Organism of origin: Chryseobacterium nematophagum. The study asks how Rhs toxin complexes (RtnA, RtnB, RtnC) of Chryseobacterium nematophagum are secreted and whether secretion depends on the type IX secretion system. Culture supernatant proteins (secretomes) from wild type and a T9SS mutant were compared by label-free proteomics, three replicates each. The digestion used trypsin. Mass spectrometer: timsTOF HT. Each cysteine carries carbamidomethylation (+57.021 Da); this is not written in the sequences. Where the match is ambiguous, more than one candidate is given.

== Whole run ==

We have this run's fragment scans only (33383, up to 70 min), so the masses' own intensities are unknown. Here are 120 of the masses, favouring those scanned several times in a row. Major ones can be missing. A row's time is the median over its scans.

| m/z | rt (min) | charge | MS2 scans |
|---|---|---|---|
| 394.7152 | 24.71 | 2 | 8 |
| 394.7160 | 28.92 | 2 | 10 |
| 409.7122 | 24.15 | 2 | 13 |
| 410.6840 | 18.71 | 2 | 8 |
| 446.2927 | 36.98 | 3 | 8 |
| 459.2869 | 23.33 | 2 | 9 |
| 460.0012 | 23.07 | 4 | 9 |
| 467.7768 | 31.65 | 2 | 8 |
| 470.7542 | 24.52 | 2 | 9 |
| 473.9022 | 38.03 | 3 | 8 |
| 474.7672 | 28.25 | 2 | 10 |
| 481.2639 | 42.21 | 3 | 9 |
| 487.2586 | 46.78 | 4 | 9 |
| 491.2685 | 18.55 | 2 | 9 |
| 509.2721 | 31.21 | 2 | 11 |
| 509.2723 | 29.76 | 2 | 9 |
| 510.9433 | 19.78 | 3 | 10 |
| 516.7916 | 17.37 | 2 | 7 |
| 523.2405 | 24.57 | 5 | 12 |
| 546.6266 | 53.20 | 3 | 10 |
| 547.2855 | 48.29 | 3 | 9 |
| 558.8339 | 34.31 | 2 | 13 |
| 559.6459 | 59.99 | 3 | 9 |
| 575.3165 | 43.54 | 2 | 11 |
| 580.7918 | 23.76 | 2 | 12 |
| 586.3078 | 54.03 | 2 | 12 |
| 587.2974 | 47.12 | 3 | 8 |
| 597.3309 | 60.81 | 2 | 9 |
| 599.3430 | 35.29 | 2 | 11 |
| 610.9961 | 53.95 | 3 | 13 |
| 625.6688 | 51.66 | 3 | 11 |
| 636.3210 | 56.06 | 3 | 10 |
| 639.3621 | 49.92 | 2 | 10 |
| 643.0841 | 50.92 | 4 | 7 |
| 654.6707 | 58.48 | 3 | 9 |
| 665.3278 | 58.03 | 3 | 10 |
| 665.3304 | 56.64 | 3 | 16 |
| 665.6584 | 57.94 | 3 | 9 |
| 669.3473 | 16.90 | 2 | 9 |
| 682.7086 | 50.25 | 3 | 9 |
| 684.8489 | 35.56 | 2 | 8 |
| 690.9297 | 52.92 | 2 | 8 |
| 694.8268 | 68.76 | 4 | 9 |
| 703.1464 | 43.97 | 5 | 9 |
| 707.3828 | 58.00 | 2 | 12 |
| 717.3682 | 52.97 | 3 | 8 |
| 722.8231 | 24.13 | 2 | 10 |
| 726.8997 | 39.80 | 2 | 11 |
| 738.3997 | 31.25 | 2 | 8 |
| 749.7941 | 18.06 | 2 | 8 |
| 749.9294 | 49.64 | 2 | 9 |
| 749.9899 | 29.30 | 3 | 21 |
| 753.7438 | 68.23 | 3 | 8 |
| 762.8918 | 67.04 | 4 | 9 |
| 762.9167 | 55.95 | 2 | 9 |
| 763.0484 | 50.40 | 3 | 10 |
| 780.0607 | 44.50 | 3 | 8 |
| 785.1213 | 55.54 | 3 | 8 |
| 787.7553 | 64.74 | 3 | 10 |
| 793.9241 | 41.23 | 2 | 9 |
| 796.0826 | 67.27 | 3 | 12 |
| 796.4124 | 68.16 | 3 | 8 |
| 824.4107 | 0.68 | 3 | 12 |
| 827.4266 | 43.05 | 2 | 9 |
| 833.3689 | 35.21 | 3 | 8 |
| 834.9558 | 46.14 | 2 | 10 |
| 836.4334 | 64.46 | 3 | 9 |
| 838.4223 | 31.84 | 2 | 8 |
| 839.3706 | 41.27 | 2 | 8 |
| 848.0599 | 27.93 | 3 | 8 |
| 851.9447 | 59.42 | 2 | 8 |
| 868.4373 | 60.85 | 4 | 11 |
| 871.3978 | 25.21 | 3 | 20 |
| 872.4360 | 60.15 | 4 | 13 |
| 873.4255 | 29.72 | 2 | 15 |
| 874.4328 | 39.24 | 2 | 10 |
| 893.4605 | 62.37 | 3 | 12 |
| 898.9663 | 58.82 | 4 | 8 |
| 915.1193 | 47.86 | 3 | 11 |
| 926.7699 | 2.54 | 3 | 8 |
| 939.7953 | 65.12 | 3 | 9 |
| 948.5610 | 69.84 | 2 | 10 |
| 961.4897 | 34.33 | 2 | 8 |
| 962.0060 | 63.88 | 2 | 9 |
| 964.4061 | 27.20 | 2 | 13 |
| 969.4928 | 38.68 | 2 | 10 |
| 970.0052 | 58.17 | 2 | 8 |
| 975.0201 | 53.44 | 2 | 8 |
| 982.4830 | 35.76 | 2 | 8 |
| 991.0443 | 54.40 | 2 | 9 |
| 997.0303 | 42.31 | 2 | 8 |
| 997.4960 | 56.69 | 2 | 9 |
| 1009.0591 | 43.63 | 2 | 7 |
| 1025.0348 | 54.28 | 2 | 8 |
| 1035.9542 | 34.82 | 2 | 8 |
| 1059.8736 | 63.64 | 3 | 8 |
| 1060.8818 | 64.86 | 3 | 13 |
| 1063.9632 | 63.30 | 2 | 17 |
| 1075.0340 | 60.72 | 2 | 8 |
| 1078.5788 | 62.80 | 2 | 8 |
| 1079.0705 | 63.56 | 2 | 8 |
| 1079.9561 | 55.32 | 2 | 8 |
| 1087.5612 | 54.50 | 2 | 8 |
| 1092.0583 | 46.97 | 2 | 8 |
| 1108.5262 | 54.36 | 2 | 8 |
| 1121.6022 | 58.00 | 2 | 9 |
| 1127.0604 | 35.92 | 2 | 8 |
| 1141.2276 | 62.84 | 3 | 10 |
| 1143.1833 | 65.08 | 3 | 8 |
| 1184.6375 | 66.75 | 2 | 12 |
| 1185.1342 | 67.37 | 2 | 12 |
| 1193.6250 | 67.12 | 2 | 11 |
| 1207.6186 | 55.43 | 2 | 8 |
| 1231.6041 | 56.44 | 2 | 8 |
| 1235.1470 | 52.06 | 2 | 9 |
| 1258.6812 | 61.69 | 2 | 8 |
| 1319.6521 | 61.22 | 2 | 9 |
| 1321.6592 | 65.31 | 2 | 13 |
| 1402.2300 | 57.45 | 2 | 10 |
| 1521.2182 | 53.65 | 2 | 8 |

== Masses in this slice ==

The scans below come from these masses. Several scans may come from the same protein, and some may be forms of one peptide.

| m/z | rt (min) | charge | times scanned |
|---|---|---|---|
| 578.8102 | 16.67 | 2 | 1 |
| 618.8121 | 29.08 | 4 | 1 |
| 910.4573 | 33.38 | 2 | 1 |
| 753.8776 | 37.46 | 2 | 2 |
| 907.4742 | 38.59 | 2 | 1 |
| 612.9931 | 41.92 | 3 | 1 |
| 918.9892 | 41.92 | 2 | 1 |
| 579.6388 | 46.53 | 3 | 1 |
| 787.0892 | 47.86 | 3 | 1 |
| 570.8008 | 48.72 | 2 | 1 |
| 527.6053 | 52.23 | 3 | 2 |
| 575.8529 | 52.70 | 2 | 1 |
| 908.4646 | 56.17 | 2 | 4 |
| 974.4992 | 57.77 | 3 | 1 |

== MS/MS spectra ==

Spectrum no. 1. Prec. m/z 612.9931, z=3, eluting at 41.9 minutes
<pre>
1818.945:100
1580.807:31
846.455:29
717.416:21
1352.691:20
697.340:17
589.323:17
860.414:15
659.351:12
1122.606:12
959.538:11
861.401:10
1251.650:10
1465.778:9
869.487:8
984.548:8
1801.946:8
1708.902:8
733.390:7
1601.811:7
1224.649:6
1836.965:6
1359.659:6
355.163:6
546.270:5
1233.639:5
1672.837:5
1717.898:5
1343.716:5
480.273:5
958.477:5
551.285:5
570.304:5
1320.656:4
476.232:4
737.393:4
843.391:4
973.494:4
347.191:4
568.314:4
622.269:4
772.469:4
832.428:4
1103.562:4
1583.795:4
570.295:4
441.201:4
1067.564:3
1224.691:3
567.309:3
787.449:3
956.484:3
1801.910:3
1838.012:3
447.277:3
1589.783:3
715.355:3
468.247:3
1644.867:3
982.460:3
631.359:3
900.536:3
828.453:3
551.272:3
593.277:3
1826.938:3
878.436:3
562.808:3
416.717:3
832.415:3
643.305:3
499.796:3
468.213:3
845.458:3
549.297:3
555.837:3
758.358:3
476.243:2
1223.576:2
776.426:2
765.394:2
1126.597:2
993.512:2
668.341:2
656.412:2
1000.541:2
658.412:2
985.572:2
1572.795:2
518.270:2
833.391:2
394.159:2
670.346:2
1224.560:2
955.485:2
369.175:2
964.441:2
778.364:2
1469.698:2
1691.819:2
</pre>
Peaks accounted for: y3 347.191, y4 476.232, y5 589.323, y6 717.416, y7 846.455, y8 959.538, y8++ 480.273, y9 1122.606, y10 1251.650, y11 1352.691, y12 1465.778, y12++ 733.390, y13 1580.807, y14 1708.902, y14+++ 570.304, b6 715.355, b7 878.436, y7-H2O 828.453, y10-H2O 1233.639, y11-NH3++ 668.341, b3-NH3 355.163, b4-NH3 468.247, b5-H2O 568.314, b6-H2O 697.340, b7-H2O 860.414, b7-NH3 861.401, b8-H2O 973.494, b11-H2O 1343.716, b13-H2O 1601.811, b14-H2O 1672.837, precursor 1836.965, int(TEY) 394.159
Interpretation: QKDLTEYLEKLEEAK
Probability correct: 99%
From: Threonine--tRNA ligase (thrS, A0A3M7LC46)

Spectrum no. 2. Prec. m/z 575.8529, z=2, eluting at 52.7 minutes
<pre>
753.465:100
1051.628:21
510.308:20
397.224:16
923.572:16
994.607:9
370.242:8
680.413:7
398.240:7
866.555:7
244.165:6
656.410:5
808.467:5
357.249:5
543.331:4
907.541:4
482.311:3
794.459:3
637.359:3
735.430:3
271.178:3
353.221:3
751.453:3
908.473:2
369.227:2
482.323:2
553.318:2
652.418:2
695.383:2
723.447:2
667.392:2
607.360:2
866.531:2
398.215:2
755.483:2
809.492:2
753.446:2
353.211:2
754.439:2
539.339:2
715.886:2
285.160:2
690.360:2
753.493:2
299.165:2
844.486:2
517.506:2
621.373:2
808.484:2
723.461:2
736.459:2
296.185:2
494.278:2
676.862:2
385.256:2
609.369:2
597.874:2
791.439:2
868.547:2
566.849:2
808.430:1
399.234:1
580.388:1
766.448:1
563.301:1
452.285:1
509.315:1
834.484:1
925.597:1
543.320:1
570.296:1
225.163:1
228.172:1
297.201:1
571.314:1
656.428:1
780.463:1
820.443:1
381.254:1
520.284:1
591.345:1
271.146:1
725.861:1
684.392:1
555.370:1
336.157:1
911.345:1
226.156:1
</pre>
Peaks accounted for: y2 244.165, y3 357.249, y4 543.331, y5 656.410, y6 753.465, y7 866.555, y8 923.572, y9 994.607, y10 1051.628, b4 285.160, b5 398.240, b8 794.459, b9 907.541, y2-H2O 226.156, a5 370.242, precursor-H2O++ 566.849, int(PLW) 397.224, int(LPLW) 510.308, int(PLWLP) 607.360
Interpretation: VGAGLPLWLPK
Probability correct: 99%
From: Threonine--tRNA ligase (thrS, A0A3M7LC46)

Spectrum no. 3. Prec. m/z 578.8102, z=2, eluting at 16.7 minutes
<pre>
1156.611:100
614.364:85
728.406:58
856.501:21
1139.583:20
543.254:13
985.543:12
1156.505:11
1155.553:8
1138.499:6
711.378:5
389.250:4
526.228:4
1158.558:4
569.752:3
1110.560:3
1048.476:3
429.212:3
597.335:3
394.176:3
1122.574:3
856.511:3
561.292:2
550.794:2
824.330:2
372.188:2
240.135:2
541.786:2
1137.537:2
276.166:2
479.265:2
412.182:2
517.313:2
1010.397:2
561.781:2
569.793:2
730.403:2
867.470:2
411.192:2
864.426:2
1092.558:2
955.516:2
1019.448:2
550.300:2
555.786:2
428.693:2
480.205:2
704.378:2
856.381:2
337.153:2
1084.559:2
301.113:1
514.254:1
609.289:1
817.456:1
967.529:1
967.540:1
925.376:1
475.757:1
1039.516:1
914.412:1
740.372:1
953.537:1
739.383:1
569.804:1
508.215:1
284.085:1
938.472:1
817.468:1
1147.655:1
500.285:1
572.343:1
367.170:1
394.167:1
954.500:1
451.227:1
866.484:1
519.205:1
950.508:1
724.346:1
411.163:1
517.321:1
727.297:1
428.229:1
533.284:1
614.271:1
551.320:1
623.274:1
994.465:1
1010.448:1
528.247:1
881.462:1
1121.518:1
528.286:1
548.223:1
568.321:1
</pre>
Peaks accounted for: y2 276.166, y3 389.250, y4 517.313, y5 614.364, y6 728.406, y7 856.501, y8 985.543, y9++ 550.300, b3 301.113, b4 429.212, b5 543.254, b8 881.462, y4-NH3 500.285, y5-NH3 597.335, y6-NH3 711.378, y8-H2O 967.529, y9-NH3++ 541.786, b3-NH3 284.085, b4-H2O 411.192, b4-NH3 412.182, b5-NH3 526.228, b6-NH3 623.274, b8-NH3 864.426, precursor-H2O++ 569.804, precursor 1156.611, int(NEK) 372.188
Interpretation: GNEKNPQLTR
Probability correct: 99%
From: Threonine--tRNA ligase (thrS, A0A3M7LC46)

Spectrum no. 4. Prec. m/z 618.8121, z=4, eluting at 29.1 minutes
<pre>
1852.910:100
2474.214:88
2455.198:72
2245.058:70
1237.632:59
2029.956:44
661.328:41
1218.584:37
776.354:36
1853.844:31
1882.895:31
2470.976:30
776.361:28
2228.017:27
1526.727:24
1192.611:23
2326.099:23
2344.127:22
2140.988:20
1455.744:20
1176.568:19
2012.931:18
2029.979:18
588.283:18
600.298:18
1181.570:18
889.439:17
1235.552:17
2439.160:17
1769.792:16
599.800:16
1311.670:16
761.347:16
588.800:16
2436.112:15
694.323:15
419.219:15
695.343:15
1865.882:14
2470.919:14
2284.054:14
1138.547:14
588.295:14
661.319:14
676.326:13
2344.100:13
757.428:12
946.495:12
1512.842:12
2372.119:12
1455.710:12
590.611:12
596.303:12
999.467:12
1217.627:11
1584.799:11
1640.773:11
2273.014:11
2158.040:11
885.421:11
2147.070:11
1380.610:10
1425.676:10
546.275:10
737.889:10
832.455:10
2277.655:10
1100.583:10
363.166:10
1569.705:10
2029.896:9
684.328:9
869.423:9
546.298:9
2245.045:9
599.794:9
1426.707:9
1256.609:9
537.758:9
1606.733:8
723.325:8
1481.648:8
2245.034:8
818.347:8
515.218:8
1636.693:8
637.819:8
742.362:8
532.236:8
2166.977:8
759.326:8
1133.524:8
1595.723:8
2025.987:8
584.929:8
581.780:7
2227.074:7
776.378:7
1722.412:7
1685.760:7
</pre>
Peaks accounted for: y4 546.298, y5 661.328, y6 776.354, y7 889.439, y9++ 537.758, y11++ 637.819, y12++ 695.343, y13 1526.727, y14 1640.773, y15 1769.792, y15++ 885.421, y15+++ 590.611, y16 1882.895, y17 2029.956, y18 2158.040, y19 2245.045, y20 2344.127, b7 832.455, b8 946.495, b10++ 599.794, b11 1311.670, b13 1455.710, b20 2326.099, y6-NH3 759.326, y8-H2O 999.467, y11-H2O 1256.609, y16-NH3 1865.882, y17-NH3 2012.931, y18-NH3 2140.988, y19-H2O 2227.074, y19-NH3 2228.017, b10-NH3 1181.570, int(SQF) 363.166, int(DRNE) 515.218
Interpretation: KVSQFLENHDISGQIDDRNEK
Probability correct: 99%
From: Threonine--tRNA ligase (thrS, A0A3M7LC46)

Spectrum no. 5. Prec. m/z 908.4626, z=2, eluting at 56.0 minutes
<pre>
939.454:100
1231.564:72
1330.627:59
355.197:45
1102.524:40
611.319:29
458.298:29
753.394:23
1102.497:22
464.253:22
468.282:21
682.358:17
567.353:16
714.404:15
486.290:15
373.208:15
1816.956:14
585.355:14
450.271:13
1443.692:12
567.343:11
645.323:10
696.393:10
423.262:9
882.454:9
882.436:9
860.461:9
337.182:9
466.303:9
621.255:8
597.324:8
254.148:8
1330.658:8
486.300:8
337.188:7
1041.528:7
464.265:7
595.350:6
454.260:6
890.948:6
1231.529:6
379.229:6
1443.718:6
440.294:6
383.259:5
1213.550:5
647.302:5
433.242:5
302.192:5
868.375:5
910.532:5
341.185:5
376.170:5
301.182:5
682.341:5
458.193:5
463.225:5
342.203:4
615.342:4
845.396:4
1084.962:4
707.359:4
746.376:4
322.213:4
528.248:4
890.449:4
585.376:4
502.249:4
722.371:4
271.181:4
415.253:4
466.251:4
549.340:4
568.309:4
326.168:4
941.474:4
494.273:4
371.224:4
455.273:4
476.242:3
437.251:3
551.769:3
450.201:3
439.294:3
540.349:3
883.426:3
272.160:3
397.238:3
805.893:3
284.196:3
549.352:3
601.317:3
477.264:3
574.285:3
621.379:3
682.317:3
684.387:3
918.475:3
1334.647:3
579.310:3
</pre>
Peaks accounted for: y3 301.182, y4 464.253, y5 611.319, y6 682.358, y7 753.394, y8 882.436, y9 939.454, y10 1102.524, y10++ 551.769, y11 1231.564, y12 1330.627, y13 1443.718, y13++ 722.371, b3 272.160, b4 373.208, b5 486.290, b6 585.355, b7 714.404, y11-H2O 1213.550, b3-H2O 254.148, b4-H2O 355.197, b5-H2O 468.282, b6-H2O 567.353, b7-H2O 696.393, b13-H2O 1334.647, a5 458.298, int(IVE) 342.203, int(TTIV) 415.253
Interpretation: GLTTIVEYGEAAFYGPK
Probability correct: 99%
From: Threonine--tRNA ligase (thrS, A0A3M7LC46)

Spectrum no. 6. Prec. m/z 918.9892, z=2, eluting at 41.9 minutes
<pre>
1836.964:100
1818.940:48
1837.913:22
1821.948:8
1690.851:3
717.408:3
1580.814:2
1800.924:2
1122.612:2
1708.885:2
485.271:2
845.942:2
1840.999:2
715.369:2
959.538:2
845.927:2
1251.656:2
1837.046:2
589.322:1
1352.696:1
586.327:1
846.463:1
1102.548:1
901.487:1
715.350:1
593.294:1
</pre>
Same neutral mass as scan 1, in a different charge state and at about the same time. Recurring here: that scan's y6, y7, y8, y9, y10, y11, y13 and y14.
Peaks accounted for: y5 589.322, y6 717.408, y7 846.463, y8 959.538, y9 1122.612, y10 1251.656, y11 1352.696, y13 1580.814, y14 1708.885, b4 485.271, b5 586.327, b6 715.369, b14 1690.851, b14++ 845.927, y14-H2O++ 845.942, b9-H2O 1102.548, precursor 1836.964
Interpretation: QKDLTEYLEKLEEAK
Probability correct: 90%
From: Threonine--tRNA ligase (thrS, A0A3M7LC46)

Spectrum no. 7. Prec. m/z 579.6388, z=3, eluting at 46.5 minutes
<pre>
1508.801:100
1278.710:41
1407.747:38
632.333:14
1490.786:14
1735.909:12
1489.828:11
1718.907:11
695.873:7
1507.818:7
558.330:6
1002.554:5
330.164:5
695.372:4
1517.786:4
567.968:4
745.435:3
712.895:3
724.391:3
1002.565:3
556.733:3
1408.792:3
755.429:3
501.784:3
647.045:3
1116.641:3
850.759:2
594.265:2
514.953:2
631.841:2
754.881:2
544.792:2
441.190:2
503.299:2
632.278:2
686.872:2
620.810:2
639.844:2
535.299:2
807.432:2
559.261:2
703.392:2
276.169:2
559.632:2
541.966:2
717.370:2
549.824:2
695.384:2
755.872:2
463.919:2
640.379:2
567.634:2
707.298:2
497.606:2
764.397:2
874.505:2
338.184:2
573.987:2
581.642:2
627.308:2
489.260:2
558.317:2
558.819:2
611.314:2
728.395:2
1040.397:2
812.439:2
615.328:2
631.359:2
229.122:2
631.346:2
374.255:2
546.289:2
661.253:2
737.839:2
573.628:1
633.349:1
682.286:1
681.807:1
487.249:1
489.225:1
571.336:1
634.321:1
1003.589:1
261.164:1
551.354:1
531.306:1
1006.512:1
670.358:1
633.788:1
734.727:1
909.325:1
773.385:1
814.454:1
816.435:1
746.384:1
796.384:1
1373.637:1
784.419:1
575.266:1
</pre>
Peaks accounted for: y3 374.255, y4 503.299, y5 632.333, y6 745.435, y8 1002.554, y8++ 501.784, y9++ 558.330, y10 1278.710, y10++ 639.844, y11 1407.747, y12 1508.801, b2 229.122, b3 330.164, y6-NH3 728.395, y10-NH3++ 631.346, y11-H2O++ 695.372, y11-NH3++ 695.873, y12-H2O 1490.786, y12-NH3++ 746.384, b4-H2O 441.190, b13-NH3++ 773.385, precursor-H2O+++ 573.628
Interpretation: DLTEYLEKLEEAKR
Probability correct: 99%
From: Threonine--tRNA ligase (thrS, A0A3M7LC46)

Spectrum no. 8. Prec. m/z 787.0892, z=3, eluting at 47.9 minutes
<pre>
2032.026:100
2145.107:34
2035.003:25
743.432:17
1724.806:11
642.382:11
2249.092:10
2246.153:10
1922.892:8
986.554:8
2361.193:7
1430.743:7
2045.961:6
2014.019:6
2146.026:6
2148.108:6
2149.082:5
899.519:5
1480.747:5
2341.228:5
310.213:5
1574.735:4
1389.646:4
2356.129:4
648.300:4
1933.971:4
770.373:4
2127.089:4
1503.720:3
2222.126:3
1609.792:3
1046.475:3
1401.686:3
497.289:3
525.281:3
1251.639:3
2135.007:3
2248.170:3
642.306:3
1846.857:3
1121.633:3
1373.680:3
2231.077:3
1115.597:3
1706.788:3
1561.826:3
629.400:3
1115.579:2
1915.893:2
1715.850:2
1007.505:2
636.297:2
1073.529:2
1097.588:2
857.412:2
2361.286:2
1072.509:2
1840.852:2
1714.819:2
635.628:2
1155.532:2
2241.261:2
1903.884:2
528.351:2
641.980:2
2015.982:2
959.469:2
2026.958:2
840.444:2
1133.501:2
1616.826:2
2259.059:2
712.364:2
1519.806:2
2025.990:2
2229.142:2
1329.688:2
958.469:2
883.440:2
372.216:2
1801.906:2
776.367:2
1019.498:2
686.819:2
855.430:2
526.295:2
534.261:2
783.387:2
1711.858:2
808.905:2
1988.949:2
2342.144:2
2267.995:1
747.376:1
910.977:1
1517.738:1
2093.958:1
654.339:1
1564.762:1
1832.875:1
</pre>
Peaks accounted for: y6 642.382, y7 743.432, y7++ 372.216, y9 899.519, y10 986.554, y11 1115.597, y14 1519.806, y19 2032.026, y20 2145.107, y21 2246.153, b6 654.339, b8 840.444, b10 1097.588, b12 1373.680, b14 1517.738, b15 1616.826, b15++ 808.905, y17-H2O 1801.906, y18-NH3++ 959.469, y19-H2O 2014.019, y19-H2O++ 1007.505, y20-H2O 2127.089, y21-NH3 2229.142, b3-H2O 310.213, b19-NH3 2025.990
Interpretation: ITLPDNSVKEFESGVTPLDVAK
Probability correct: 99%
From: Threonine--tRNA ligase (thrS, A0A3M7LC46)

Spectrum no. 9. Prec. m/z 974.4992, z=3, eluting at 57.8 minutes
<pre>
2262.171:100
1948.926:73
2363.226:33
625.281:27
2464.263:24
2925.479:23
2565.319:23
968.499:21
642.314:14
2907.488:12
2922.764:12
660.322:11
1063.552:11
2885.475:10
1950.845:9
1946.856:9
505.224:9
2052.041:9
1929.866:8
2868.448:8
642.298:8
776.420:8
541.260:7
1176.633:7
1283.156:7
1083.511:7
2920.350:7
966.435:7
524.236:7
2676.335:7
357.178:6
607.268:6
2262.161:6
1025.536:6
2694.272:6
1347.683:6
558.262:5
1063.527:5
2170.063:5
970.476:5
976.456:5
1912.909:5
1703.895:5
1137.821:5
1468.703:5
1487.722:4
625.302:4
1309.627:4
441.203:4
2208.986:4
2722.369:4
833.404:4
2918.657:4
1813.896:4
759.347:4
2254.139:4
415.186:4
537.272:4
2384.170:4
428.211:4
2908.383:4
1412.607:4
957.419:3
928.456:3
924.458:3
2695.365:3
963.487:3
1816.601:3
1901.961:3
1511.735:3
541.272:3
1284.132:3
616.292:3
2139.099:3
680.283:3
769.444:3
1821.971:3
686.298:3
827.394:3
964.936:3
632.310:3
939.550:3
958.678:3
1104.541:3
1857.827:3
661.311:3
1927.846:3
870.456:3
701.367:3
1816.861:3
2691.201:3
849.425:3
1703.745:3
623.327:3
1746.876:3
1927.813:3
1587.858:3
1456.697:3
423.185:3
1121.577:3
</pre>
Peaks accounted for: y7 776.420, y9 1063.552, y10 1176.633, y18 2052.041, y20 2262.171, y21 2363.226, y22 2464.263, y23 2565.319, y23++ 1283.156, y24++ 1347.683, b3 357.178, b6 660.322, b8 870.456, y24-H2O 2676.335, b4-NH3 441.203, b5-H2O 541.260, b6-H2O 642.314, precursor-H2O+++ 968.499, int(DELG) 415.186, int(PITMD) 558.262
Interpretation: QVETTTPITMDSTVQLLTWSDELGKK
Probability correct: 90%
From: Threonine--tRNA ligase (thrS, A0A3M7LC46)

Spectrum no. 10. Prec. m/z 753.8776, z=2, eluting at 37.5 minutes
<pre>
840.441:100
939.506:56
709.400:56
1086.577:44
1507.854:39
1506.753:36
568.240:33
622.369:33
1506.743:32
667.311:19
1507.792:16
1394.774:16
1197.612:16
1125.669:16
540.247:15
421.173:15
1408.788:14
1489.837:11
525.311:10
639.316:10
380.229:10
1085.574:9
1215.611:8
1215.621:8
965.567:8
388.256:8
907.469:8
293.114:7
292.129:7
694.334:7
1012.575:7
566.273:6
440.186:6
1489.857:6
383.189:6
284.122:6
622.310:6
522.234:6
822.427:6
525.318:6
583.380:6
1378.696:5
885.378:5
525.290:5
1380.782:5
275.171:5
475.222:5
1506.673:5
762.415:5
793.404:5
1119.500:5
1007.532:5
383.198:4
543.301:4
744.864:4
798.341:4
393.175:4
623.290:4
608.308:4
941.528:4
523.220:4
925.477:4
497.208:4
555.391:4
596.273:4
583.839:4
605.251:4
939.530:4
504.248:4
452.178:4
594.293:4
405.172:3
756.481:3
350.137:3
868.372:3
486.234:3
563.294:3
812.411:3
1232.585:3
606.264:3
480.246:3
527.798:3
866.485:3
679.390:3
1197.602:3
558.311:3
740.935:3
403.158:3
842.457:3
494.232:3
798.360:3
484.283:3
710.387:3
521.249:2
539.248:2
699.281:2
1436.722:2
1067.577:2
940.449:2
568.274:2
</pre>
Peaks accounted for: y3 275.171, y4 388.256, y5 525.318, y6 622.369, y7 709.400, y8 840.441, y9 939.506, y10 1086.577, y11 1215.621, y11++ 608.308, y12 1378.696, b3 292.129, b4 421.173, b5 568.240, b6 667.311, b7 798.341, b8 885.378, b10 1119.500, b11 1232.585, y8-H2O 822.427, y11-H2O 1197.612, b4-H2O 403.158, a4 393.175, a5 540.247, a6 639.316, precursor-H2O++ 744.864, precursor 1506.743, int(YE) 293.114, int(GYE) 350.137, int(YEFV) 539.248
Interpretation: AGYEFVMSPHIGAK
Probability correct: 99%
From: Threonine--tRNA ligase (thrS, A0A3M7LC46)

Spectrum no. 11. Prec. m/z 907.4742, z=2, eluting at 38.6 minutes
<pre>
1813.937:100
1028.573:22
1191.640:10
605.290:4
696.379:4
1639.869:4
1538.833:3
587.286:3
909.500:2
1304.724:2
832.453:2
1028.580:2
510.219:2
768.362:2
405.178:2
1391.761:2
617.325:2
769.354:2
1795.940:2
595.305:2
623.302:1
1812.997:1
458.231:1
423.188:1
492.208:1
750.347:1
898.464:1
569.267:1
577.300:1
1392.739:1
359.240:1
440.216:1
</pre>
Peaks accounted for: y3 359.240, y5 617.325, y7 832.453, y9 1028.573, y10 1191.640, y11 1304.724, y12 1391.761, y12++ 696.379, y13 1538.833, y14 1639.869, b4 423.188, b5 510.219, b6 623.302, b4-H2O 405.178, b5-H2O 492.208, b6-H2O 605.290, b7-H2O 768.362, a6 595.305, precursor-H2O++ 898.464, precursor 1813.937
Interpretation: SSTFSLYPVSKEEALR
Probability correct: 99%
From: Threonine--tRNA ligase (thrS, A0A3M7LC46)

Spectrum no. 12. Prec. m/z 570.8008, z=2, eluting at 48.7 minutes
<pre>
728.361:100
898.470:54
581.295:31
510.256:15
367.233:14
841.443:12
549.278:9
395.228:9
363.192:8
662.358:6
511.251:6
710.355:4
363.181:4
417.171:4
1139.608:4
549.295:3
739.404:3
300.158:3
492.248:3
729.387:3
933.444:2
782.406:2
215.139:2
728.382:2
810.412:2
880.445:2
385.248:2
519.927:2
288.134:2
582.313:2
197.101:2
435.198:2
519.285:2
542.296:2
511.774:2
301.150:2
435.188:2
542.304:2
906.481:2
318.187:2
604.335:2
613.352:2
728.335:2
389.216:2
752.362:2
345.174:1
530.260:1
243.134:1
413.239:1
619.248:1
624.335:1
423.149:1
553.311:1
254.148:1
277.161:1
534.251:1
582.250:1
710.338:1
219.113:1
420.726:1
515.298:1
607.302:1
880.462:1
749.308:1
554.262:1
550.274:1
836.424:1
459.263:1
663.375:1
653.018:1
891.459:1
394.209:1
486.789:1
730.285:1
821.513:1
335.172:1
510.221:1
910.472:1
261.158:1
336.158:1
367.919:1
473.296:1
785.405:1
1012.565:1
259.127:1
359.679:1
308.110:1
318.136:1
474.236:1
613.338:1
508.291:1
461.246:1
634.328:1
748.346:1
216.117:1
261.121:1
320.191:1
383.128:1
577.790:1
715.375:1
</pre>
Peaks accounted for: y3 363.192, y4 510.256, y5 581.295, y6 728.361, y7 841.443, y8 898.470, b2 243.134, b3 300.158, b4 413.239, y2-NH3 259.127, y3-H2O 345.174, y4-H2O 492.248, y6-H2O 710.355, y8-H2O 880.462, b4-H2O 395.228, b5-H2O 542.296, b6-H2O 613.338, a2 215.139, int(FA) 219.113, int(IF) 261.158, int(GIFA) 389.216, int(AFSE) 435.188
Interpretation: ELGIFAFSEK
Probability correct: 99%
From: Threonine--tRNA ligase (thrS, A0A3M7LC46)
Probable co-eluting peptide: GIKPGDFSMILGYPGR, charge 3, m/z 569.97; its peaks: y5 549.278, y6 662.358, b7 715.375, y8 906.481, b9 933.444

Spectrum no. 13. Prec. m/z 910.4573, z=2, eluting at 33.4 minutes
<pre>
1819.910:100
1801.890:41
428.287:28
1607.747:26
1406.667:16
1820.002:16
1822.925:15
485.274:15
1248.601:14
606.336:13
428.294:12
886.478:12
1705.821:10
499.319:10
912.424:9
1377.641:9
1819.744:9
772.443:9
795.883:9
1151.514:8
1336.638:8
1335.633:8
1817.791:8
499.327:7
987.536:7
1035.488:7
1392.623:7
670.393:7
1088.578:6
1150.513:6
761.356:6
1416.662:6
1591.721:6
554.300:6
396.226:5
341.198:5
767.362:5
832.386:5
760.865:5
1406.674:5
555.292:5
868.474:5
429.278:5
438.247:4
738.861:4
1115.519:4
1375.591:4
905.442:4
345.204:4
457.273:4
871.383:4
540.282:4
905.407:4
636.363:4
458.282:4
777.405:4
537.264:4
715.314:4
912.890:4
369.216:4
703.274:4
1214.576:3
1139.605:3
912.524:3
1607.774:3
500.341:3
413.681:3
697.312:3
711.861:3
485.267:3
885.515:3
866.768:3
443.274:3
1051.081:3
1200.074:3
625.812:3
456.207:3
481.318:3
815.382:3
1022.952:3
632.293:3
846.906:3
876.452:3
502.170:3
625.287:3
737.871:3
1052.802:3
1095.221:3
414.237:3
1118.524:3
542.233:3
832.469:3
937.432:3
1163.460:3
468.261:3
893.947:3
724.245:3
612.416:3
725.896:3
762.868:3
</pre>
Peaks accounted for: y3 341.198, y4 438.247, y6 606.336, y8 777.405, y10 1035.488, y11 1150.513, y12++ 632.293, y13 1377.641, y14++ 738.861, y15 1607.747, b4 443.274, b6 670.393, b11 1214.576, b5-NH3 540.282, precursor 1819.910
Interpretation: IVMVNLDEEGNPAPHGK
Probability correct: 90%
From: Acyl-CoA thioesterase (D1632_10125, A0A3M7LCX9)

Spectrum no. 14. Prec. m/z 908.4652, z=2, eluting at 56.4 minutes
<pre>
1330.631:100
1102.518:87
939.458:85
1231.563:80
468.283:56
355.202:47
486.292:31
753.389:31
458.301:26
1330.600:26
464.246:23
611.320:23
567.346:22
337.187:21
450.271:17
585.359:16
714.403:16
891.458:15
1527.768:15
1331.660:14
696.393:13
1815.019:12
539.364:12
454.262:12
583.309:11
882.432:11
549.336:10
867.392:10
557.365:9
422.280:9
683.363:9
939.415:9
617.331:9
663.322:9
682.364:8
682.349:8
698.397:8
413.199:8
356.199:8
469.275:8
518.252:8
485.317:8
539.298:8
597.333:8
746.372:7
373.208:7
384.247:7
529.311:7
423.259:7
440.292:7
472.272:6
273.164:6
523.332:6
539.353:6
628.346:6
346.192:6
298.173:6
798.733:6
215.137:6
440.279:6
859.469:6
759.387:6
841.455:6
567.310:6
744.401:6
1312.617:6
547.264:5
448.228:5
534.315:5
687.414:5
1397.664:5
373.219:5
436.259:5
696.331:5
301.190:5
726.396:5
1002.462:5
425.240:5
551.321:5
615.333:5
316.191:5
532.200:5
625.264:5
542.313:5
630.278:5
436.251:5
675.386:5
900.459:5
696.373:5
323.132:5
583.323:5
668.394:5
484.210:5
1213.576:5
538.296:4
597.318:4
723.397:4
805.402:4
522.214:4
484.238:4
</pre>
Same precursor as scan 5 and at about the same time. The peaks in common include scan 5's y5, y6, y7, y8, y9, y10, y11 and y12.
Peaks accounted for: y3 301.190, y4 464.246, y5 611.320, y6 682.349, y7 753.389, y8 882.432, y9 939.458, y10 1102.518, y11 1231.563, y12 1330.631, b4 373.208, b5 486.292, b6 585.359, b7 714.403, y12-H2O 1312.617, b4-H2O 355.202, b5-H2O 468.283, b6-H2O 567.346, b7-H2O 696.393, a5 458.301, a6 557.365, int(LT) 215.137
Interpretation: GLTTIVEYGEAAFYGPK
Probability correct: 99%
From: Threonine--tRNA ligase (thrS, A0A3M7LC46)

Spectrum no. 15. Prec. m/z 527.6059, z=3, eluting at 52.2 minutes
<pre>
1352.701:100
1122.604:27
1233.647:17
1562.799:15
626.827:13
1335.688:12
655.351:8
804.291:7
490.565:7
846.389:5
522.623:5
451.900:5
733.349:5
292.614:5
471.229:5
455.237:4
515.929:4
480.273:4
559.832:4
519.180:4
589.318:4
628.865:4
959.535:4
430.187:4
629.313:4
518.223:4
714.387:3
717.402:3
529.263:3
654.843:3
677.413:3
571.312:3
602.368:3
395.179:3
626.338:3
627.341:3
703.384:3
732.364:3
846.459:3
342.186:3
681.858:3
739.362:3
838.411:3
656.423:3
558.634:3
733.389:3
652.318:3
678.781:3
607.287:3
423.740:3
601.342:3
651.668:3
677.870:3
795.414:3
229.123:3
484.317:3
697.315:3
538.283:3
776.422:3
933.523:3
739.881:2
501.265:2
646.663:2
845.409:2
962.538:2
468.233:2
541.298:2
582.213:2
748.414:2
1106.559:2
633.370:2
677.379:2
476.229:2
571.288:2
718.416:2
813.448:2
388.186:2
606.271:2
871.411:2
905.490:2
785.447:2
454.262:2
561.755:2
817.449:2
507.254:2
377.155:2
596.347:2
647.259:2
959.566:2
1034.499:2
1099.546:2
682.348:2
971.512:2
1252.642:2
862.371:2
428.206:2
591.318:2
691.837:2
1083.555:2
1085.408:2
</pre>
Against scan 7, the neutral mass is about 156.10 Da lighter. Shifted by that mass, divided by the ion's charge: scan 7's y5 to 476.229 (y4 here), y8 to 846.459 (y7 here), y8++ to 423.740 (y7++ here), y9++ to 480.273 (y8++ here), y10 to 1122.604 (y9 here).
Peaks accounted for: y4 476.229, y5 589.318, y6 717.402, y7 846.459, y7++ 423.740, y8 959.535, y8++ 480.273, y9 1122.604, y10++ 626.338, y11 1352.701, y12++ 733.389, b11++ 682.348, y5-H2O 571.312, y10-H2O 1233.647, y11-NH3 1335.688, b7-H2O 846.389
Interpretation: DLTEYLEKLEEAK
Probability correct: 99%
From: Threonine--tRNA ligase (thrS, A0A3M7LC46)

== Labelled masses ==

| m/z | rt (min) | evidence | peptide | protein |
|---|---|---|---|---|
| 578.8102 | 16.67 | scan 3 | GNEKNPQLTR | thrS |
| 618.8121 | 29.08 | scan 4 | KVSQFLENHDISGQIDDRNEK | thrS |
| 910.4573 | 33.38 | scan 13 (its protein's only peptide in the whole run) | IVMVNLDEEGNPAPHGK | Acyl-CoA thioesterase (A0A3M7LCX9) (rests on one peptide) |
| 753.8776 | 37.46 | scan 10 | AGYEFVMSPHIGAK | thrS |
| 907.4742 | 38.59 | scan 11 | SSTFSLYPVSKEEALR | thrS |
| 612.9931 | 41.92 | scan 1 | QKDLTEYLEKLEEAK | thrS |
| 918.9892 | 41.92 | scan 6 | QKDLTEYLEKLEEAK | thrS |
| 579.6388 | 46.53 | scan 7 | DLTEYLEKLEEAKR | thrS |
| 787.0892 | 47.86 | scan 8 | ITLPDNSVKEFESGVTPLDVAK | thrS |
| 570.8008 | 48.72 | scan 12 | ELGIFAFSEK | thrS |
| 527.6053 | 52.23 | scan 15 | DLTEYLEKLEEAK | thrS |
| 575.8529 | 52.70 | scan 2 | VGAGLPLWLPK | thrS |
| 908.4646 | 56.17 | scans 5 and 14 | GLTTIVEYGEAAFYGPK | thrS |
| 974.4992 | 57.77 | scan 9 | QVETTTPITMDSTVQLLTWSDELGKK | thrS |

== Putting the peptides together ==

- Scans 1, 2, 3, 4, 5, 6, 7, 8, 9, 10, 11, 12, 14 and 15: 12 peptides of Threonine--tRNA ligase (thrS, A0A3M7LC46). These scans cover residues 4-25, 44-69, 132-147, 205-214, 223-238, 247-267, 286-299, 454-470 and 562-582 of its 639 residues.